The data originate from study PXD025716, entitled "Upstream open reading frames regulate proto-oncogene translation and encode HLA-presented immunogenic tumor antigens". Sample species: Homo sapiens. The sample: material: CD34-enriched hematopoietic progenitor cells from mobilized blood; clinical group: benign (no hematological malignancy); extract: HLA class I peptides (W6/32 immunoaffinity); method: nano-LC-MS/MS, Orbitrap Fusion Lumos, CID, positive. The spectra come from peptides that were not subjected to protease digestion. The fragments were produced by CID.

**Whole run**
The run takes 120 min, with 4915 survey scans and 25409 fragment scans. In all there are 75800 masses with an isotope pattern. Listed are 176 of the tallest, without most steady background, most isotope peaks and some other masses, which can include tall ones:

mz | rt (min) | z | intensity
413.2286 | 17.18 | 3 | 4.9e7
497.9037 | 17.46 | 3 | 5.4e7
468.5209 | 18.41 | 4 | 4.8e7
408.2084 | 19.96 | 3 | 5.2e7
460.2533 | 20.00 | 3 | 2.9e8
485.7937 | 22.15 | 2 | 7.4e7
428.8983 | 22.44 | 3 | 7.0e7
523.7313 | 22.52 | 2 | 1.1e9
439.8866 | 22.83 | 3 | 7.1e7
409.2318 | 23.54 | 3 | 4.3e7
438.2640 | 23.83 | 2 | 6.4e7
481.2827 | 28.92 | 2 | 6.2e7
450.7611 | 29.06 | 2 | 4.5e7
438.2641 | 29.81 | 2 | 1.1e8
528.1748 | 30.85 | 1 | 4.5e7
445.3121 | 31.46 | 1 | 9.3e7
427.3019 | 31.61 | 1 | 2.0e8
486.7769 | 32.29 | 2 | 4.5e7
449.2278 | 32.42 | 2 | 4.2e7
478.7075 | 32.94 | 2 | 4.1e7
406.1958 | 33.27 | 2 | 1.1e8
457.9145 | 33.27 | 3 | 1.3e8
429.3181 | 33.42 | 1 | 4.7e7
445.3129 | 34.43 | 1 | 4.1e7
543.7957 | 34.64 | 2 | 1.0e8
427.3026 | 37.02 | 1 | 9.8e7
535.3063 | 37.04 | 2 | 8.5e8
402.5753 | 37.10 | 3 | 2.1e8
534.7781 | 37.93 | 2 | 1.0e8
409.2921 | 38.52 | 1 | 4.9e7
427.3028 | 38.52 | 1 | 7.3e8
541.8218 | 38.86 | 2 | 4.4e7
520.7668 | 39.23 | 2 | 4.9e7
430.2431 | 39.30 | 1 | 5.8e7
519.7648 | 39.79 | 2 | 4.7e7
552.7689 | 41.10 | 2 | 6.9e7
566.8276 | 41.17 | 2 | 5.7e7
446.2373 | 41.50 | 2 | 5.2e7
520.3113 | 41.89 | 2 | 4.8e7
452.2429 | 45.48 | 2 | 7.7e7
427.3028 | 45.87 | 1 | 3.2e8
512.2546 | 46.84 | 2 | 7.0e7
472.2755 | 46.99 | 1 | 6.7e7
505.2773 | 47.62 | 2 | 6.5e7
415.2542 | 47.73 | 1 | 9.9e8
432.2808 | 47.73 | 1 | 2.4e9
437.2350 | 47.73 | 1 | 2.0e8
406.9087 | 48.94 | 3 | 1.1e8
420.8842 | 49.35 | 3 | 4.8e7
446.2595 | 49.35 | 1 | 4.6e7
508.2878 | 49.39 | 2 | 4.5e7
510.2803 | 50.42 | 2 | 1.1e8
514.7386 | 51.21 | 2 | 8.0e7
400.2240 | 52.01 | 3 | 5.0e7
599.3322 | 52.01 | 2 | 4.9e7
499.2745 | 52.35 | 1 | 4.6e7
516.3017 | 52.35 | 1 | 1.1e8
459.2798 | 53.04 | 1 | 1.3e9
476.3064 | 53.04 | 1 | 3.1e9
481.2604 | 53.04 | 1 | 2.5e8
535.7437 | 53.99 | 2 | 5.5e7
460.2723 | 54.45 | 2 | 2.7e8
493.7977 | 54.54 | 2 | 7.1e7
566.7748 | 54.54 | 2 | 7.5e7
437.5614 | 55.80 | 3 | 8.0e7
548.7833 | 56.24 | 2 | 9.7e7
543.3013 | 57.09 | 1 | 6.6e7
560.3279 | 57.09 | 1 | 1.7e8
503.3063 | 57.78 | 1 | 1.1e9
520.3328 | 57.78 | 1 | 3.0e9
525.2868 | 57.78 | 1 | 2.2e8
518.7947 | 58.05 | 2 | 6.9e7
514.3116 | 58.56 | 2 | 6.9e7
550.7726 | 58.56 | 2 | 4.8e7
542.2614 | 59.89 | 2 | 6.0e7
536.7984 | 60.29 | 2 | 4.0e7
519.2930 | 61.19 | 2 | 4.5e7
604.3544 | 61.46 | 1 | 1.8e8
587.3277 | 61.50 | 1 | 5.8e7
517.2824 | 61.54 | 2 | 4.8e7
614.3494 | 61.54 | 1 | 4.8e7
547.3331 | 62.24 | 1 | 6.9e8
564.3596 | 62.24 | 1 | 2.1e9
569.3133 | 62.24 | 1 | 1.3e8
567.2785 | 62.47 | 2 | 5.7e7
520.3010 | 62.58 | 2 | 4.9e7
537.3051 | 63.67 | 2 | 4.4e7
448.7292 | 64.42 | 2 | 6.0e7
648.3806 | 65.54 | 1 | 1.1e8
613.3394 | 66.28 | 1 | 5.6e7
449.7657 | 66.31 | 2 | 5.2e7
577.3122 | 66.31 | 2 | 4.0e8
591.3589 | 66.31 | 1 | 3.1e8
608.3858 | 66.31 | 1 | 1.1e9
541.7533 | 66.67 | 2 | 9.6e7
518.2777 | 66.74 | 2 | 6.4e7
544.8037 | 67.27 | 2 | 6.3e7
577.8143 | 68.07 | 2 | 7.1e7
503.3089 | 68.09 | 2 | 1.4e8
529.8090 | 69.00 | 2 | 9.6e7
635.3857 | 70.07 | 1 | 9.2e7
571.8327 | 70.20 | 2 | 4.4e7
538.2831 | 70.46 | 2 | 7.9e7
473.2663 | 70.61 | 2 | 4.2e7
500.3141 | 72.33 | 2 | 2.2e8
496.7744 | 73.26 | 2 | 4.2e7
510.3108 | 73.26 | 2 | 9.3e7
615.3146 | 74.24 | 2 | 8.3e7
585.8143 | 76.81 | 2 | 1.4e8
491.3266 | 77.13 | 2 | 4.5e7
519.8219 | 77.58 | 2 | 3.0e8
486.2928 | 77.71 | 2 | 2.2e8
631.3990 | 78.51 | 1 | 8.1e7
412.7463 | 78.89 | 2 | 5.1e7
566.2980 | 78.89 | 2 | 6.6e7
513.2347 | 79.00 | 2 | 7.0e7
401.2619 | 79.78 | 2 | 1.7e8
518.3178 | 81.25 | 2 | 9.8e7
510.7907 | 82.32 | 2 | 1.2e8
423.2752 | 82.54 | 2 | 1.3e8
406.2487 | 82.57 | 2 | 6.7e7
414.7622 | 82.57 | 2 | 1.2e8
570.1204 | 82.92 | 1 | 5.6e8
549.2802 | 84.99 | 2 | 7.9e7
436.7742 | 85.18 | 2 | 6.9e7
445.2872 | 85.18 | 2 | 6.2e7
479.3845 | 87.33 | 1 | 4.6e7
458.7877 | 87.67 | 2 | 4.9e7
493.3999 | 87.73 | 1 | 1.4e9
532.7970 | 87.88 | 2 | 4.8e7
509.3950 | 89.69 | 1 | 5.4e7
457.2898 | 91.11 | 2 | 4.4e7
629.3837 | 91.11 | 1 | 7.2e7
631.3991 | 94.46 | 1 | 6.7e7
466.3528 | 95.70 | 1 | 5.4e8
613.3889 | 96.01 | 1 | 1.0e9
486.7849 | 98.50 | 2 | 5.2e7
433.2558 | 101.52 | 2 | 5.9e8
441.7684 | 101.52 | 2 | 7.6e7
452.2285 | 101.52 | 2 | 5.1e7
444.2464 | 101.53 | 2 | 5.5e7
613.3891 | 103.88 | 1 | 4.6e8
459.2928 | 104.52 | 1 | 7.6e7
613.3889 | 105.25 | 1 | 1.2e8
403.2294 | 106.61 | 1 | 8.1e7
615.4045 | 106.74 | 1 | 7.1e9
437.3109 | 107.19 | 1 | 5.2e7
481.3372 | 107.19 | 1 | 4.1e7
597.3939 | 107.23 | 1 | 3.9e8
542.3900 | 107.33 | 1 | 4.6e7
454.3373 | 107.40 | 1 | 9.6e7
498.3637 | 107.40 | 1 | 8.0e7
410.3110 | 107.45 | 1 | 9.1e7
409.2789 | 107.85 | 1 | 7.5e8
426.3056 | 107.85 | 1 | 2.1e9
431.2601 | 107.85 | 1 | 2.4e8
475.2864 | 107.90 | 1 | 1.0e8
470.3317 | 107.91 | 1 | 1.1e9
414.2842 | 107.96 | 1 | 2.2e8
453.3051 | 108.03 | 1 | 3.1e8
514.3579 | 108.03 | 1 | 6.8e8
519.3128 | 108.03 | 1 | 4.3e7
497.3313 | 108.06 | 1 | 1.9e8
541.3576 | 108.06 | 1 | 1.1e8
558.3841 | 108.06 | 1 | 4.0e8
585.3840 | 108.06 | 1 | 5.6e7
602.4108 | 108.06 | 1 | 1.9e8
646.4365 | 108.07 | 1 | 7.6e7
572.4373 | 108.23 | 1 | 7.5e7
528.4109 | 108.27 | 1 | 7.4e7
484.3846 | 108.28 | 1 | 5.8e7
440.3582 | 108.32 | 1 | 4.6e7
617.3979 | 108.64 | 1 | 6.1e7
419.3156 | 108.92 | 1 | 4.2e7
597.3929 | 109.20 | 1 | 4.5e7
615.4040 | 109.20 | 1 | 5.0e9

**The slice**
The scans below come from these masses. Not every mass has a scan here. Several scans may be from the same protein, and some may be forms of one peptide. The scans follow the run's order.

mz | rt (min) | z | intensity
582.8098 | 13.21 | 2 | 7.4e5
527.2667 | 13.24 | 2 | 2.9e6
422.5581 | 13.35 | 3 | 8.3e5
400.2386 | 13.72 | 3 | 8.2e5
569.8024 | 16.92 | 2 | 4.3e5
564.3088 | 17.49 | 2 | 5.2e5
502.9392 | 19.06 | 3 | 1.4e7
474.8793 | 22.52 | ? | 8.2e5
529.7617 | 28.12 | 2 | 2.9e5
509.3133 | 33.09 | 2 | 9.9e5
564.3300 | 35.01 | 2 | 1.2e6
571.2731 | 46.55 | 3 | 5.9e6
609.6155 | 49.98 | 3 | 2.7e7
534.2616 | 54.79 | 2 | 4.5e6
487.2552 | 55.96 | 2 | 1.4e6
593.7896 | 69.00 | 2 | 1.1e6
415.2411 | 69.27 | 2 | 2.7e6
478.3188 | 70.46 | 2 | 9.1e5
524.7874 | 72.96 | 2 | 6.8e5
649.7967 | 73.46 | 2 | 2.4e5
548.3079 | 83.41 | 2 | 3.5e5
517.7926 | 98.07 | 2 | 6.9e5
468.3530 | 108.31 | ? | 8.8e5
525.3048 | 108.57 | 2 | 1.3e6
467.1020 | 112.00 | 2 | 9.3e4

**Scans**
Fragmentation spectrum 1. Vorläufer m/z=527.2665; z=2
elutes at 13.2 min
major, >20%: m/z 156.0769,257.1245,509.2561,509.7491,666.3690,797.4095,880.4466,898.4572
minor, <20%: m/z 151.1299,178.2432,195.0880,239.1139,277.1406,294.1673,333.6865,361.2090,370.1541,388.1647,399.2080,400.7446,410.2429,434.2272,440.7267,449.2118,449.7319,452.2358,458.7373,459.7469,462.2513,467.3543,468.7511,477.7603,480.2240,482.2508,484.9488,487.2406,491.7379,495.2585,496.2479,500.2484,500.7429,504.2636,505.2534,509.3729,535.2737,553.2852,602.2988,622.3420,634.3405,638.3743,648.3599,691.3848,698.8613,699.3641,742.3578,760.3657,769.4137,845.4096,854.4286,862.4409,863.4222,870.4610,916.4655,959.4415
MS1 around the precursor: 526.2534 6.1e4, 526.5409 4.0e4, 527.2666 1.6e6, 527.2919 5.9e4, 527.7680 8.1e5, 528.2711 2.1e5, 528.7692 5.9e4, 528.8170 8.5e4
Labelled peaks: 156.0769: y1; 239.1139: y2-18; 257.1245: y2; 294.1673: b2; 333.6865: b6^2; 370.1541: y3-18; 388.1647: y3; 399.2080: b7^2; 434.2272: b4-18; 440.7267: b8-18^2; 449.7319: b8^2; 452.2358: b4; 458.7373: y8^2; 535.2737: b5-18; 553.2852: b5; 602.2988: y5; 638.3743: a6; 648.3599: b6-18; 666.3690: b6; 742.3578: y7-18; 760.3657: y7; 769.4137: a7; 797.4095: b7; 870.4610: a8; 880.4466: b8-18; 898.4572: b8; 916.4655: y8
What it could be: {"HRGTTIMTH": "confident"}
Protein: CD177 antigen (CD177, Q8N6Q3)

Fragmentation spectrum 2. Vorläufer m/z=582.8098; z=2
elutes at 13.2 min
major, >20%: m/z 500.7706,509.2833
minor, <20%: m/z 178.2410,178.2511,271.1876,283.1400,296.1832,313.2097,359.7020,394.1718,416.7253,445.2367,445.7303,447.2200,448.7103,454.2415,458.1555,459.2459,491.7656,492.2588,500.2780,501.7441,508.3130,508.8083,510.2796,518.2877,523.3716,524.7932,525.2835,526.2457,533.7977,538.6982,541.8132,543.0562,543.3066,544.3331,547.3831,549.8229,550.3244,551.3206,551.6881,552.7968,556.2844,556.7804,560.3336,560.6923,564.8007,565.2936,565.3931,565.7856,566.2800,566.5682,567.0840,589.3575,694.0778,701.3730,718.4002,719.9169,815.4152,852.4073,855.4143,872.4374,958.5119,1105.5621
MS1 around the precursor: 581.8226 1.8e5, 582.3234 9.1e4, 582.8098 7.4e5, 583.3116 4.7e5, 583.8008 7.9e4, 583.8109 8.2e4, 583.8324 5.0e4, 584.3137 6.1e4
Labelled peaks: 296.1832: b2-17; 313.2097: b2; 359.7020: b5^2; 416.7253: b6^2; 445.2367: b7^2; 447.2200: y4; 459.2459: b3-17; 500.2780: b8-18^2; 500.7706: b8-17^2; 509.2833: b8^2; 589.3575: b4; 701.3730: b5-17; 718.4002: b5; 815.4152: b6-17; 852.4073: y7; 872.4374: b7-17
What it could be: {"RRYLENGKE": "confident"}
Protein: HLA class I histocompatibility antigen, C alpha chain (HLA-C, P10321) (or a close relative)

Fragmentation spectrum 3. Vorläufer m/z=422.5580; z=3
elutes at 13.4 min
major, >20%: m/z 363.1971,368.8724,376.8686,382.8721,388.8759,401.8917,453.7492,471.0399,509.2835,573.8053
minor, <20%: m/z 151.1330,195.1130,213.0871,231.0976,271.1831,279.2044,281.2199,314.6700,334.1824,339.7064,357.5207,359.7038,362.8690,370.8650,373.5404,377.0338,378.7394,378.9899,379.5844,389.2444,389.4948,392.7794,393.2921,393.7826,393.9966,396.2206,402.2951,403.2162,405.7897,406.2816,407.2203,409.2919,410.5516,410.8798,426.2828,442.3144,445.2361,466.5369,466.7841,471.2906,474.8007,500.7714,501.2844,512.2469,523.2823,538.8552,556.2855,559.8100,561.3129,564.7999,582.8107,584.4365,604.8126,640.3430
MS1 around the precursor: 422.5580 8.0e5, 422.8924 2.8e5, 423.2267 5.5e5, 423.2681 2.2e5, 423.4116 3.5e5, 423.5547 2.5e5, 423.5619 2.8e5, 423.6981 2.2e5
Relative to scan 2, the neutral mass is about 101.05 Da heavier. Recurring here: that scan's b5^2, b7^2 and b8^2.
Labelled peaks: 231.0976: y2-18; 359.7038: b5^2; 445.2361: b7^2; 500.7714: b8-17^2; 509.2835: b8^2; 564.7999: b9-18^2; 573.8053: b9^2
What it could be: {"RRYLENGKET": "likely"}
Protein: HLA class I histocompatibility antigen, C alpha chain (HLA-C, P10321) (or a close relative), if the peptide is right

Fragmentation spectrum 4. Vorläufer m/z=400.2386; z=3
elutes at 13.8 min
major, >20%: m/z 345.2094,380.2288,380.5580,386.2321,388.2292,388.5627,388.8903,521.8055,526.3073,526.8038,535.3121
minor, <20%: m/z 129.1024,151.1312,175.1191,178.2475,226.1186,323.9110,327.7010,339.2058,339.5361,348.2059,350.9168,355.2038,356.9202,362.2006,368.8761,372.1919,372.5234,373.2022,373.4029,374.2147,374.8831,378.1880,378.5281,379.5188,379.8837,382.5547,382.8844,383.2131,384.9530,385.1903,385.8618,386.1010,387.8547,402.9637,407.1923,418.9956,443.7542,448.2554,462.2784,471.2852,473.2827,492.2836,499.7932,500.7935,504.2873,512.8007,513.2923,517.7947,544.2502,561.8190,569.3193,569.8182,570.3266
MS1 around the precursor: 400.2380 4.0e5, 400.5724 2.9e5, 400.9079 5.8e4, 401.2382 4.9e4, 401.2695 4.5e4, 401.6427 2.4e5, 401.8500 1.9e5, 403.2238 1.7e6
Labelled peaks: 175.1191: y1; 348.2059: y8^3; 355.2038: b5-17^2; 374.2147: y3; 443.7542: y7^2; 473.2827: y4; 504.2873: b8-17^2; 512.8007: b8^2; 513.2923: y8-17^2; 521.8055: y8^2; 570.3266: b4
What it could be: {"RRWARVAQR": "probable"}
Protein: Lysine-specific demethylase 5C (KDM5C, P41229) (or a close relative)

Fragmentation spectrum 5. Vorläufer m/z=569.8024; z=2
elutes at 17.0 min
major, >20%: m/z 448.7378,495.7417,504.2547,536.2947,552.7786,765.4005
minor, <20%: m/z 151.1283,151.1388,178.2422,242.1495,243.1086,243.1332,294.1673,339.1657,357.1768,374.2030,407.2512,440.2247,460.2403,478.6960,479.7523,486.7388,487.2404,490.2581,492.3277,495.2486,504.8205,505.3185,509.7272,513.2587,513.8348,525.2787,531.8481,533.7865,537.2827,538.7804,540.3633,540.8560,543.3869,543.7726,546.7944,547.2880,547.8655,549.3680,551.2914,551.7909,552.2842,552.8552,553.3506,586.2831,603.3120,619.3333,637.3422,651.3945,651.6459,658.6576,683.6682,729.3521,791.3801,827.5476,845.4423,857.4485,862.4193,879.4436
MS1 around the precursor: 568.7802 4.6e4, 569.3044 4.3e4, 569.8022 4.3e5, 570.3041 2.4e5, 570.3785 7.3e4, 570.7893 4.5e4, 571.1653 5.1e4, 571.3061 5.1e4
Labelled peaks: 242.1495: y2-18; 243.1086: int QN; 243.1332: y2-17; 294.1673: b2; 357.1768: y3-17; 374.2030: y3; 407.2512: b3; 440.2247: b7^2; 495.2486: b8-18^2; 495.7417: b8-17^2; 504.2547: b8^2; 536.2947: b4; 586.2831: y5-17; 603.3120: y5; 619.3333: b5-18; 637.3422: b5; 765.4005: b6; 845.4423: y7; 862.4193: b7-17; 879.4436: b7
What it could be: {"HRIETQNQL": "confident"}
Protein: Dysferlin (DYSF, O75923)

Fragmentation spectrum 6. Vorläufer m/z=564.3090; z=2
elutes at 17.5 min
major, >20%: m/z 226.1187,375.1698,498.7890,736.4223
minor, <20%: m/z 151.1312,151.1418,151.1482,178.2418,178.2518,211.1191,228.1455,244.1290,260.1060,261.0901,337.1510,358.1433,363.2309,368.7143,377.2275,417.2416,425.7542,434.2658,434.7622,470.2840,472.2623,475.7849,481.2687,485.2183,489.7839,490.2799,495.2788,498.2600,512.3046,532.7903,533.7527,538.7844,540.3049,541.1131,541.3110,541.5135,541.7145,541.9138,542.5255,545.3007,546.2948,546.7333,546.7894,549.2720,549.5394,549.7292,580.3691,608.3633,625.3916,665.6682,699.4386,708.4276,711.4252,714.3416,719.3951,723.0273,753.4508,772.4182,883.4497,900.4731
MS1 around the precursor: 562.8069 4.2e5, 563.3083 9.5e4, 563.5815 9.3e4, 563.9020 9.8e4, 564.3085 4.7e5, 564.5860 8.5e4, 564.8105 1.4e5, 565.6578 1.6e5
Labelled peaks: 211.1191: b2-17; 226.1187: int QP; 228.1455: b2; 260.1060: y2-18; 261.0901: y2-17; 358.1433: y3-17; 368.7143: b6-17^2; 375.1698: y3; 377.2275: b6^2; 417.2416: b7-17^2; 425.7542: b7^2; 481.2687: b8-17^2; 485.2183: y4-18; 489.7839: b8^2; 495.2788: b4-17; 512.3046: b4; 608.3633: b5-17; 625.3916: b5; 736.4223: b6-17; 753.4508: b6; 772.4182: y6; 883.4497: y7-17; 900.4731: y7
What it could be: {"ARQRIQPQM": "confident"}
Protein: Ketosamine-3-kinase (FN3KRP, Q9HA64)

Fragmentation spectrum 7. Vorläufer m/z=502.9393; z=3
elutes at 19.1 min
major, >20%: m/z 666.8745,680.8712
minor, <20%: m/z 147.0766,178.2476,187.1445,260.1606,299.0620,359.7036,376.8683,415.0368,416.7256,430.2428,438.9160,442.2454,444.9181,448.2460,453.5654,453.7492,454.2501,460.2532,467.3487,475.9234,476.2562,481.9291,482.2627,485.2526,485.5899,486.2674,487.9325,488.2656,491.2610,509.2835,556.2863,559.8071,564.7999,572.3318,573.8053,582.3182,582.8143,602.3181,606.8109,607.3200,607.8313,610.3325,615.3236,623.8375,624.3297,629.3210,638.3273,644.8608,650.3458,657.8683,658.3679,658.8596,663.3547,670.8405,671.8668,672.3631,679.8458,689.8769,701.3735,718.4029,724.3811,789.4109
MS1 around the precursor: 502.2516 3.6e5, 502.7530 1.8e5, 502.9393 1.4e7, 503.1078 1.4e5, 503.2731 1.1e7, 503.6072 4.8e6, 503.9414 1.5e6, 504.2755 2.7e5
Relative to scan 2, this peptide measures about 342.19 Da heavier. Shared peaks include that scan's b5, b5^2, b6^2 and b8^2. Moved by the same mass: that scan's y4 to 789.4109 (y7 here).
Labelled peaks: 147.0766: y1; 260.1606: y2; 359.7036: b5^2; 416.7256: b6^2; 509.2835: b8^2; 564.7999: b9-18^2; 572.3318: b4-17; 573.8053: b9^2; 615.3236: b10-18^2; 624.3297: b10^2; 671.8668: b11-18^2; 672.3631: b11-17^2; 680.8712: b11^2; 701.3735: b5-17; 718.4029: b5; 789.4109: y7
What it could be: {"RRYLENGKETLQ": "confident"}
Protein: HLA class I histocompatibility antigen, C alpha chain (HLA-C, P10321) (or a close relative)

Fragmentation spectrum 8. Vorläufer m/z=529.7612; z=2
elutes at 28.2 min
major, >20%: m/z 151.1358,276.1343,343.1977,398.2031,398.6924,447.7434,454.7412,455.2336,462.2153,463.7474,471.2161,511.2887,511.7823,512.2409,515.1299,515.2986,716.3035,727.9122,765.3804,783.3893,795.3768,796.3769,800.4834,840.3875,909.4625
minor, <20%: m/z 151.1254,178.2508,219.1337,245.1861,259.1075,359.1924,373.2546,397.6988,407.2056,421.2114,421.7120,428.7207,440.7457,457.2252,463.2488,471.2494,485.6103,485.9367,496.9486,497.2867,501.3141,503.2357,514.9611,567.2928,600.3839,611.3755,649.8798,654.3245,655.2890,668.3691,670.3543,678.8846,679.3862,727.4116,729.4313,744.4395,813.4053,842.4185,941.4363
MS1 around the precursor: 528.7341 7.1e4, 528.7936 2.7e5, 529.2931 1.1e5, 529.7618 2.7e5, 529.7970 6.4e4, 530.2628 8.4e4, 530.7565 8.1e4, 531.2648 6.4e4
Labelled peaks: 219.1337: y2; 259.1075: b2-17; 276.1343: b2; 462.2153: b8-18^2; 567.2928: b4; 654.3245: b5; 655.2890: y6; 765.3804: y7-18; 783.3893: y7; 840.3875: b7; 941.4363: b8
What it could be: {"FQKYSGETV": "confident"}
Protein: Complex I assembly factor TIMMDC1, mitochondrial (TIMMDC1, Q9NPL8)

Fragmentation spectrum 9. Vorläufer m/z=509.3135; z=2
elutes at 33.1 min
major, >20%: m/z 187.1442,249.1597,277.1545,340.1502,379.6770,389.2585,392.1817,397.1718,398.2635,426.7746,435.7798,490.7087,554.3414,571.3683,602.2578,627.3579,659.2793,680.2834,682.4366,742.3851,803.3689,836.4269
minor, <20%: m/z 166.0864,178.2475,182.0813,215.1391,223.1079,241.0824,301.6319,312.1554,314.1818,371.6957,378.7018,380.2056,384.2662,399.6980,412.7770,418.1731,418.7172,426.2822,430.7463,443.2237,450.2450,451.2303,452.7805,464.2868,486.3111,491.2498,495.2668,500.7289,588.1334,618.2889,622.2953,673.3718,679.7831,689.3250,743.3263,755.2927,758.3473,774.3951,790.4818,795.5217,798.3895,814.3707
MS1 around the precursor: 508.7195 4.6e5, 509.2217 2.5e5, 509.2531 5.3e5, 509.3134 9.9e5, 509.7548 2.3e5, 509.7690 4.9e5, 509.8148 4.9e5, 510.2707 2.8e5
Labelled peaks: 166.0864: y1; 223.1079: y2; 389.2585: b7-18^2; 398.2635: b7^2; 426.2822: b4; 426.7746: b8^2; 464.2868: y4; 554.3414: b5; 682.4366: b6; 790.4818: y7; 795.5217: b7
What it could be: {"ARVVQKLGF": "confident"}
Protein: TATA-box-binding protein (TBP, P20226) (or a close relative)
Likely also present: TINAAHVEY/2 at m/z 509.25, with 182.0813: y1; 215.1391: b2; 618.2889: y5; 689.3250: y6; 803.3689: y7; 836.4269: b8

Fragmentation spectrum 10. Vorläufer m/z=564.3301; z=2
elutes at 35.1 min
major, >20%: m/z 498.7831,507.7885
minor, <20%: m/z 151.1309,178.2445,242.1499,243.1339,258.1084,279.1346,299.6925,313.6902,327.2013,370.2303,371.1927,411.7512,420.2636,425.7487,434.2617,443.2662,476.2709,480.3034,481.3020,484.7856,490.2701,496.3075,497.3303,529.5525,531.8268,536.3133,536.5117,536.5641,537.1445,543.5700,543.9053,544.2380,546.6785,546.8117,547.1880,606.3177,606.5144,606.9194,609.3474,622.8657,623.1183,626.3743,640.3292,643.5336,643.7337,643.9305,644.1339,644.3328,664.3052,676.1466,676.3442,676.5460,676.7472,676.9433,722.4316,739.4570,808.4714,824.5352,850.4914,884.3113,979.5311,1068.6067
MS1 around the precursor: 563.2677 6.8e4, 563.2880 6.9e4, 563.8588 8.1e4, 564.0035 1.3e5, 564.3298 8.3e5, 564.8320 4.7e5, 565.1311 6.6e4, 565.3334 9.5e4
Labelled peaks: 243.1339: y2-18; 313.6902: b5^2; 370.2303: b6^2; 371.1927: y3-18; 425.7487: b7-17^2; 434.2617: b7^2; 480.3034: b4-17; 490.2701: b8-17^2; 497.3303: b4; 498.7831: b8^2; 609.3474: b5-17; 626.3743: b5; 722.4316: b6-17; 739.4570: b6; 850.4914: b7-17; 979.5311: b8-17
What it could be: {"RLRAEIQEL": "possible", "RRLAEIQEL": "unlikely"}
Different peptides fit this precursor.

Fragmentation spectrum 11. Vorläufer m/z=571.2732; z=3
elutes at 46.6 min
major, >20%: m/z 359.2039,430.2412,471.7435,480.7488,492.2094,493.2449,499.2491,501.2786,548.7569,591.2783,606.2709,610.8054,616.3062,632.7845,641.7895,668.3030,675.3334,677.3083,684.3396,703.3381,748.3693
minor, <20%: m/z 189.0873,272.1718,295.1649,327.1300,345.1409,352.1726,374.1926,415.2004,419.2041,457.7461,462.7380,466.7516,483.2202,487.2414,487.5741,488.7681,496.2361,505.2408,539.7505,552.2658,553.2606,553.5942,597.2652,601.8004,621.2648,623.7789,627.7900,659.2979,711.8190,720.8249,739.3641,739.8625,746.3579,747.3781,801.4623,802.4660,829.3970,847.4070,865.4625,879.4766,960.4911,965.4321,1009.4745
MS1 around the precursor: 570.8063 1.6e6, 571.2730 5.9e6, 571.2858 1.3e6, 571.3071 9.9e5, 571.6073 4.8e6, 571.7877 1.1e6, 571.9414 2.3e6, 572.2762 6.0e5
Labelled peaks: 189.0873: a2; 272.1718: y2; 327.1300: b3-18; 345.1409: b3; 352.1726: y7^2; 359.2039: y3; 374.1926: b6^2; 419.2041: int RFD; 430.2412: y4; 483.2202: y9^2; 492.2094: b4; 496.2361: b8-18^2; 499.2491: y13^3; 501.2786: y5; 505.2408: b8^2; 539.7505: b9-18^2; 548.7569: b9^2; 552.2658: y10-18^2; 591.2783: b5; 597.2652: b10-18^2; 601.8004: y11-18^2; 606.2709: b10^2; 610.8054: y11^2; 616.3062: y6; 632.7845: b11-18^2; 641.7895: b11^2; 668.3030: b12-18^2; 675.3334: y12-18^2; 677.3083: b12^2; 684.3396: y12^2; 703.3381: y7; 711.8190: b13-18^2; 720.8249: b13^2; 739.3641: y13-18^2; 739.8625: y13-17^2; 747.3781: b6; 748.3693: y13^2; 965.4321: y9; 1009.4745: b8
What it could be: {"DTQFVRFDSDAASPR": "confident"}
Protein: HLA class I histocompatibility antigen, C alpha chain (HLA-C, P10321) (or a close relative)

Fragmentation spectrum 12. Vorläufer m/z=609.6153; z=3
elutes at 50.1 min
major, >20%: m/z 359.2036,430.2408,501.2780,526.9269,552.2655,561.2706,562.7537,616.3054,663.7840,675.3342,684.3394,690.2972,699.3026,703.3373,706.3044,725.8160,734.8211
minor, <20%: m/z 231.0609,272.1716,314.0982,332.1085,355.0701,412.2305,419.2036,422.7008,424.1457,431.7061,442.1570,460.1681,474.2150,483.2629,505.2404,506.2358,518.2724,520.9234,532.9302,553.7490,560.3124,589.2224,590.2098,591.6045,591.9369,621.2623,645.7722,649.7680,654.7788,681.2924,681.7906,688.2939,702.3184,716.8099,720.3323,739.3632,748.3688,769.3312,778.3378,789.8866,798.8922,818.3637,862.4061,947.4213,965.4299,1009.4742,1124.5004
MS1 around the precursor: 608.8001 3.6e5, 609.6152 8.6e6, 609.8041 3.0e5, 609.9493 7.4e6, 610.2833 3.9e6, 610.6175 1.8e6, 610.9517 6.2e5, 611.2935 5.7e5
Against scan 11, the neutral mass is about 115.03 Da heavier. Recurring here: scan 11's y3, y4, y5, y6, y7, y9, y12^2 and y13^2. Shifted by that mass, divided by the ion's charge: scan 11's b3 to 460.1681 (b4 here), b5 to 706.3044 (b6 here), b6 to 862.4061 (b7 here), b6^2 to 431.7061 (b7^2 here), b8 to 1124.5004 (b9 here).
Labelled peaks: 231.0609: b2; 272.1716: y2; 314.0982: b3-18; 332.1085: b3; 359.2036: y3; 412.2305: y4-18; 419.2036: int RFD; 422.7008: b7-18^2; 430.2408: y4; 431.7061: b7^2; 442.1570: b4-18; 460.1681: b4; 474.2150: y9-18^2; 483.2629: y5-18; 501.2780: y5; 505.2404: b8^2; 506.2358: int RFDS; 518.2724: int VRFD; 532.9302: y14^3; 552.2655: y10-18^2; 553.7490: b9-18^2; 561.2706: y10^2; 562.7537: b9^2; 589.2224: b5-18; 590.2098: b5-17; 616.3054: y6; 654.7788: b11-18^2; 663.7840: b11^2; 675.3342: y12-18^2; 684.3394: y12^2; 688.2939: b6-18; 690.2972: b12-18^2; 699.3026: b12^2; 703.3373: y7; 706.3044: b6; 725.8160: b13-18^2; 734.8211: b13^2; 739.3632: y13-18^2; 748.3688: y13^2; 769.3312: b14-18^2; 778.3378: b14^2; 789.8866: y14-18^2; 798.8922: y14^2; 818.3637: y8; 862.4061: b7; 947.4213: y9-18; 965.4299: y9; 1009.4742: b8; 1124.5004: b9
What it could be: {"DDTQFVRFDSDAASPR": "confident"}
Protein: HLA class I histocompatibility antigen, C alpha chain (HLA-C, P10321) (or a close relative)

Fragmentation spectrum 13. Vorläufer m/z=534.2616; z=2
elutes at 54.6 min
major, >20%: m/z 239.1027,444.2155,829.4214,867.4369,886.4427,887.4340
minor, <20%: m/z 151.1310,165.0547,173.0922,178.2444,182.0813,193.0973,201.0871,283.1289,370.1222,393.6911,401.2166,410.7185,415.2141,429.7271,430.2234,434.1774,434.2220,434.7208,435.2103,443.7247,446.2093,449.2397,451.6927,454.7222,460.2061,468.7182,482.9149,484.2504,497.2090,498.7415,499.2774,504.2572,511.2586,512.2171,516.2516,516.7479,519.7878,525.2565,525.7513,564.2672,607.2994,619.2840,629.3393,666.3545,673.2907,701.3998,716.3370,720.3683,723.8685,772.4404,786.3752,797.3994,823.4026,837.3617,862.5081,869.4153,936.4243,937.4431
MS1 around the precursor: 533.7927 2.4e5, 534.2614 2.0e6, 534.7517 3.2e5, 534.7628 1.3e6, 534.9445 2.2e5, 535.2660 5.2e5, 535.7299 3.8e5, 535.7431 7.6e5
Labelled peaks: 173.0922: a2; 182.0813: y1; 201.0871: b2; 239.1027: y2; 415.2141: b7^2; 434.2220: y7^2; 434.7208: b8-18^2; 435.2103: b8-17^2; 443.7247: b8^2; 449.2397: y4; 498.7415: y8^2; 504.2572: b4; 525.2565: p-18^2; 525.7513: p-17^2; 564.2672: y5; 619.2840: b5; 716.3370: b6; 720.3683: y6; 829.4214: b7; 867.4369: y7; 869.4153: b8-17; 886.4427: b8
What it could be: {"AEFRDPLGY": "confident"}
Protein: Lysine-specific demethylase 5C (KDM5C, P41229)

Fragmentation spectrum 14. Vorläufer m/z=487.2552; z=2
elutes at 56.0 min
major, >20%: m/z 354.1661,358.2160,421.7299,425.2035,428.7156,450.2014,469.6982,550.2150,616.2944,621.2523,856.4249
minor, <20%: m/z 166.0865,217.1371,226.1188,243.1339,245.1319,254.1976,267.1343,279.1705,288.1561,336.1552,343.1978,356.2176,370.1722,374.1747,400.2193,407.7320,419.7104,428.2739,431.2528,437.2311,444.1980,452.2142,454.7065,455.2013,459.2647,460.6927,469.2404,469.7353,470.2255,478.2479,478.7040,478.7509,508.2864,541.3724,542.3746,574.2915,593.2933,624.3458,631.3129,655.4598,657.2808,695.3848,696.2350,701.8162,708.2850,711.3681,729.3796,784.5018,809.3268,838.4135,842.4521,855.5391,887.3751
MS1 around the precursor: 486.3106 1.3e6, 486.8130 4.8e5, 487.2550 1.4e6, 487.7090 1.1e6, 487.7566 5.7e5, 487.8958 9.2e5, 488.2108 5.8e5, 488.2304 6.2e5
Labelled peaks: 217.1371: a2; 245.1319: b2; 343.1978: y3; 356.2176: int LIE; 358.2160: b3; 370.1722: int SGPQ; 400.2193: y4; 470.2255: y5-17; 478.2479: p-18^2; 574.2915: b5; 616.2944: y6; 631.3129: b6; 711.3681: y7-18; 729.3796: y7; 838.4135: b8-18; 856.4249: b8
What it could be: {"MLIESGPQV": "confident"}
Protein: CD177 antigen (CD177, Q8N6Q3)
Likely also present: AESDFASTF/2 at m/z 487.71, with 166.0865: y1; 267.1343: y2; 354.1661: y3; 425.2035: y4; 550.2150: b5; 621.2523: b6; 708.2850: b7; 809.3268: b8

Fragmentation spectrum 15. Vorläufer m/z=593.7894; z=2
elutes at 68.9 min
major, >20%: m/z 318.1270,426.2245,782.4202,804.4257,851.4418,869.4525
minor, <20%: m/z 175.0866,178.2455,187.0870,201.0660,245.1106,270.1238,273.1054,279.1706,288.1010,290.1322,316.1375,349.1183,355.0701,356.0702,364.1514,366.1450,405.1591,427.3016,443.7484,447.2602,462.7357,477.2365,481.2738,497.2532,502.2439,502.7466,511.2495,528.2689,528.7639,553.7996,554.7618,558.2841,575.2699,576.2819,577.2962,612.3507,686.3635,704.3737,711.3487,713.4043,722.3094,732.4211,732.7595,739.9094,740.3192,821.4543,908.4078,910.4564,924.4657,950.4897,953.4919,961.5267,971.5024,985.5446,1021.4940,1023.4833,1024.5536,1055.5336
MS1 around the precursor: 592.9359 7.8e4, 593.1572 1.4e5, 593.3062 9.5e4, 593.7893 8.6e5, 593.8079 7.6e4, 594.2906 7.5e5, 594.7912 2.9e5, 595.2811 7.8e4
Labelled peaks: 279.1706: y2; 290.1322: a2; 318.1270: b2; 405.1591: b3; 426.2245: y8-18^2; 447.2602: y4; 502.2439: b9-18^2; 511.2495: b9^2; 528.2689: y9^2; 722.3094: b6-18; 740.3192: b6; 782.4202: y7; 851.4418: y8-18; 869.4525: y8; 908.4078: b8; 1021.4940: b9; 1055.5336: y9
What it could be: {"MWSPTHPALF": "confident"}
Protein: Cytoplasmic dynein 1 intermediate chain 2 (DYNC1I2, Q13409)

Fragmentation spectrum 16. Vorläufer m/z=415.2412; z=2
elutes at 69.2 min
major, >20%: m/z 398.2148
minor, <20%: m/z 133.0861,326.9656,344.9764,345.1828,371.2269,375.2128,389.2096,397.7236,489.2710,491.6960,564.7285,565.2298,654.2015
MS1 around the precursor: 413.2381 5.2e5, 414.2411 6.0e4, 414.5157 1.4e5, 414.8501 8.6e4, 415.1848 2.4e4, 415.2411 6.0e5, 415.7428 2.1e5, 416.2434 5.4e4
Labelled peaks: nothing assigned
What it could be: unassigned

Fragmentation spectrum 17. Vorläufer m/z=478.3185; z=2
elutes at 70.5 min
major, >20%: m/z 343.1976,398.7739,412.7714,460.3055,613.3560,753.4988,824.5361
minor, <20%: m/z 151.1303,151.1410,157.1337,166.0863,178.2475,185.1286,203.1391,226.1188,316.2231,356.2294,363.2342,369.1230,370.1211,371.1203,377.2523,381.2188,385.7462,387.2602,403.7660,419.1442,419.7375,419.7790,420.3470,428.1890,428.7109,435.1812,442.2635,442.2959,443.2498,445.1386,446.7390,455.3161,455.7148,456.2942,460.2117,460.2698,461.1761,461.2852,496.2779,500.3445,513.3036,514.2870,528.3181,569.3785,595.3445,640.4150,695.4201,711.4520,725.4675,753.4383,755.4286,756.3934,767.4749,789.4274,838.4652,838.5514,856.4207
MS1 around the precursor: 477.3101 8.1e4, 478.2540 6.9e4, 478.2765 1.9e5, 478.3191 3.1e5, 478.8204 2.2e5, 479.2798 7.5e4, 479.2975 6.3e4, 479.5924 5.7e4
Labelled peaks: 185.1286: y2-18; 203.1391: y2; 316.2231: y3; 377.2523: b7^2; 387.2602: y4; 403.7660: b8-18^2; 412.7714: b8^2; 456.2942: b4; 500.3445: y5; 569.3785: b5; 640.4150: b6; 753.4988: b7; 824.5361: b8
What it could be: {"SRLVLALAL": "confident"}
Protein: Serglycin (SRGN, P10124)
Likely also present: SILEAVPQV/2 at m/z 478.28, with 343.1976: y3; 442.2635: y4; 443.2498: b4; 513.3036: y5; 514.2870: b5; 613.3560: b6; 755.4286: y7; 838.4652: b8

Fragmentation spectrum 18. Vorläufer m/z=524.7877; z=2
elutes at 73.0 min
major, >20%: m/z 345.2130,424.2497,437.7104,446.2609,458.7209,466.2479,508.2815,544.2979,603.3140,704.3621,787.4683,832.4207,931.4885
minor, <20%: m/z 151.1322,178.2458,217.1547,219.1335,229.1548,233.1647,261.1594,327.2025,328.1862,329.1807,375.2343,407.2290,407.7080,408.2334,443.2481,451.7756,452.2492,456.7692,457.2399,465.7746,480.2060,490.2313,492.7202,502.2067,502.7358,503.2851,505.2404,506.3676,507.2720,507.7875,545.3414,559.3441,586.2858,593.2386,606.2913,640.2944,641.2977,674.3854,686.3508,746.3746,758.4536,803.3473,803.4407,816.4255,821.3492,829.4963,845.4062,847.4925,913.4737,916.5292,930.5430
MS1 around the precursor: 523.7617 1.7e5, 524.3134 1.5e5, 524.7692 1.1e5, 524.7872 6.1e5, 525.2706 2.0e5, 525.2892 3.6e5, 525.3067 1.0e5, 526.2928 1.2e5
Labelled peaks: 217.1547: y2; 327.2025: y3-18; 328.1862: y3-17; 329.1807: int TQV; 345.2130: y3; 446.2609: y4; 490.2313: b4; 559.3441: y5; 586.2858: b5-17; 603.3140: b5; 686.3508: b6-18; 704.3621: b6; 832.4207: b7; 913.4737: b8-18; 931.4885: b8
What it could be: {"VFDQLTQVV": "confident"}
Protein: Dual specificity mitogen-activated protein kinase kinase 4 (MAP2K4, P45985)

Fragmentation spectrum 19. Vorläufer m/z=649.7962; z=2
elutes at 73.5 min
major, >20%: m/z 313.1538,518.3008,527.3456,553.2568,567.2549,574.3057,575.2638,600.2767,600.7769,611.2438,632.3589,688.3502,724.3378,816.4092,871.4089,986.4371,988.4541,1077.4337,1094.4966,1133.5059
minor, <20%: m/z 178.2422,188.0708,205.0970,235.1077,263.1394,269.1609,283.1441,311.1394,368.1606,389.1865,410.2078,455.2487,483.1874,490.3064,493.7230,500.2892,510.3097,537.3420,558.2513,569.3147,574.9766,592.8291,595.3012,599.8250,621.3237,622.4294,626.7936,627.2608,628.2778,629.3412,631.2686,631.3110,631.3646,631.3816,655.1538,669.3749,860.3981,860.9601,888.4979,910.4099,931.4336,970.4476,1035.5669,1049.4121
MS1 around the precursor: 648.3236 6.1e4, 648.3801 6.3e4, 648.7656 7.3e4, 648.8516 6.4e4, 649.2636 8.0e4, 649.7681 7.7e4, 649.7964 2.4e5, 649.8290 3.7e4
Labelled peaks: 205.0970: y1; 368.1606: y2; 389.1865: b3; 483.1874: y3; 575.2638: b4; 611.2438: y4; 688.3502: b5; 816.4092: b6; 910.4099: y6; 931.4336: b7; 1094.4966: b8
What it could be: {"KEMWLQDYW": "confident"}
Protein: GDP-fucose protein O-fucosyltransferase 4 (FUT11, Q495W5)
Likely also present: FYQREFDFF/2 at m/z 649.80, with 311.1394: b2; 313.1538: y2; 595.3012: b4; 724.3378: b5; 860.3981: y6; 871.4089: b6; 986.4371: b7; 988.4541: y7; 1133.5059: b8

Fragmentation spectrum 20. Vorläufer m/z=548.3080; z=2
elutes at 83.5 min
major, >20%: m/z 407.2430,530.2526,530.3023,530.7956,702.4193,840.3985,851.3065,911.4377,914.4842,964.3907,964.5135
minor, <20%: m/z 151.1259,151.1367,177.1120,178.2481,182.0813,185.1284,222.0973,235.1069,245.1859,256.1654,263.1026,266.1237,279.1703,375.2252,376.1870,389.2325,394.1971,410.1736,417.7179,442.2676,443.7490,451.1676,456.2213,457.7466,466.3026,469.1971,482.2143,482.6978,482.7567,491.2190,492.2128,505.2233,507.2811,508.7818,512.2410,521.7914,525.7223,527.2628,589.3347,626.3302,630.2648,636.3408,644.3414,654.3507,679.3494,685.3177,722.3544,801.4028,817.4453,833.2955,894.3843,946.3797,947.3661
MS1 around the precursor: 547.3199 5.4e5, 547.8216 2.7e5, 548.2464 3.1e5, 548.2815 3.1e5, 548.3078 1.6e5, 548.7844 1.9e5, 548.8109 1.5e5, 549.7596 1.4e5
Labelled peaks: 279.1703: y2; 376.1870: y3-18; 394.1971: y3; 442.2676: b4; 482.7567: b8^2; 507.2811: y4; 589.3347: b5; 636.3408: y5-18; 654.3507: y5; 702.4193: b6; 817.4453: b7; 964.5135: b8
What it could be: {"KLAEFIDFL": "probable"}
Protein: GDP-fucose protein O-fucosyltransferase 4 (FUT11, Q495W5)

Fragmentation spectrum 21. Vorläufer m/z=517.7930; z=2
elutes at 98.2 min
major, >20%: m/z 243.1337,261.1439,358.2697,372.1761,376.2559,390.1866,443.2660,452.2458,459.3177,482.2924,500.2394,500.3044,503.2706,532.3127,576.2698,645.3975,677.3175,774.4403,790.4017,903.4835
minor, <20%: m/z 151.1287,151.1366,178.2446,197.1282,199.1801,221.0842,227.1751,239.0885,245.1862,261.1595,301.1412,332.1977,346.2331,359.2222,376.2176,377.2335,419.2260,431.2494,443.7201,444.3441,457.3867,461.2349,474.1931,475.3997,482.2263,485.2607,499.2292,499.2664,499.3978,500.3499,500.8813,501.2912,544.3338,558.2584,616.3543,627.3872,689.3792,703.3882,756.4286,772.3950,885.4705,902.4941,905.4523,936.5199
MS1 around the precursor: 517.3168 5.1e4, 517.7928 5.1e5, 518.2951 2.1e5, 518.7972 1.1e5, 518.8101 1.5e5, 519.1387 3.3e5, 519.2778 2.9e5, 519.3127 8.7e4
Labelled peaks: 199.1801: int IL-28; 227.1751: int IL; 243.1337: y2-18; 261.1439: y2; 261.1595: b2; 332.1977: b3; 372.1761: y3-18; 390.1866: y3; 419.2260: b4; 485.2607: y4-18; 503.2706: y4; 532.3127: b5; 616.3543: y5; 627.3872: b6-18; 645.3975: b6; 703.3882: y6; 756.4286: b7-18; 774.4403: b7; 885.4705: b8-18; 903.4835: b8
What it could be: {"FLASILEEL": "confident"}
Protein: Protein Niban 1 (NIBAN1, Q9BZQ8)

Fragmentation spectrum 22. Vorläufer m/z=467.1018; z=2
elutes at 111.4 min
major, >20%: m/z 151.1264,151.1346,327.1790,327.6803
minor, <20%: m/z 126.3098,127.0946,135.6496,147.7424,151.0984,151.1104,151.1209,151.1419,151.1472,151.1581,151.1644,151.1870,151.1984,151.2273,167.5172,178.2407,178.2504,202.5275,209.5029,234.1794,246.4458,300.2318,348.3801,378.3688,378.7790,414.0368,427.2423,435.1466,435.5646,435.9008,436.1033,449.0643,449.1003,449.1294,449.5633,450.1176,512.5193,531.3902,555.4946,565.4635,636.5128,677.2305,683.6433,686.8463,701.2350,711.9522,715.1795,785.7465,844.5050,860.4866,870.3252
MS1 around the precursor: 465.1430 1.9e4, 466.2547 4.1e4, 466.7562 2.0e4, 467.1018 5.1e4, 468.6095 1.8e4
Labelled peaks: nothing assigned
What it could be: no peptide assigned

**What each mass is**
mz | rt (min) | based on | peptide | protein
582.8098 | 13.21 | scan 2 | RRYLENGKE | HLA-C (or a close relative)
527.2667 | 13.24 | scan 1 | HRGTTIMTH | CD177
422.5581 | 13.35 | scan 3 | RRYLENGKET (uncertain) | HLA-C (or a close relative), if the peptide is right
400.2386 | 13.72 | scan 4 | RRWARVAQR | KDM5C (or a close relative)
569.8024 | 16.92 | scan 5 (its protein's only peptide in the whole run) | HRIETQNQL | DYSF (rests on one peptide)
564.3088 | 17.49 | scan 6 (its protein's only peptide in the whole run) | ARQRIQPQM | FN3KRP (rests on one peptide)
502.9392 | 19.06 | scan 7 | RRYLENGKETLQ | HLA-C (or a close relative)
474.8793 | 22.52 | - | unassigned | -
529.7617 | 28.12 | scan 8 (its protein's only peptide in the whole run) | FQKYSGETV | TIMMDC1 (rests on one peptide)
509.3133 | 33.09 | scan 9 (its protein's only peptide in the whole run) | ARVVQKLGF | TBP (or a close relative) (rests on one peptide)
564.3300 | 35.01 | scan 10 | RLRAEIQEL (uncertain) | -
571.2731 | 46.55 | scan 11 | DTQFVRFDSDAASPR | HLA-C (or a close relative)
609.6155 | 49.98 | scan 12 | DDTQFVRFDSDAASPR | HLA-C (or a close relative)
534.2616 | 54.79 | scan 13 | AEFRDPLGY | KDM5C
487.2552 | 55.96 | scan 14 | MLIESGPQV | CD177
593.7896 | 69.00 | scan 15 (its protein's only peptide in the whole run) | MWSPTHPALF | DYNC1I2 (rests on one peptide)
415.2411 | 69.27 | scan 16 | unassigned | -
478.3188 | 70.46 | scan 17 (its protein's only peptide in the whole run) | SRLVLALAL | SRGN (rests on one peptide)
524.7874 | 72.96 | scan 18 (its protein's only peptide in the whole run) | VFDQLTQVV | MAP2K4 (rests on one peptide)
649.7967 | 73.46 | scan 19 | KEMWLQDYW | FUT11
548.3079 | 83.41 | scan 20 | KLAEFIDFL | FUT11
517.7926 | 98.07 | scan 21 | FLASILEEL | NIBAN1
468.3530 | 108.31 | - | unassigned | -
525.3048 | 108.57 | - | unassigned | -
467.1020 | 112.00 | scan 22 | unassigned | -

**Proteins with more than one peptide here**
- Scans 1 and 14: 2 peptides of CD177 antigen (CD177, Q8N6Q3). These scans cover residues 60-68 and 212-220 of its 437 residues.
- Scans 2, 7, 11 and 12: 4 peptides of HLA class I histocompatibility antigen, C alpha chain (HLA-C, P10321). These scans cover residues 53-68 and 193-204 of its 366 residues. Each could also come from a close relative. Scan 3 may belong here too.
- Scans 4 and 13: 2 peptides of Lysine-specific demethylase 5C (KDM5C, P41229). These scans cover residues 22-30 and 132-140 of its 1560 residues. 1 of the peptides could also come from a close relative.
- Scans 19 and 20: 2 peptides of GDP-fucose protein O-fucosyltransferase 4 (FUT11, Q495W5). These scans cover residues 332-340 and 447-455 of its 492 residues.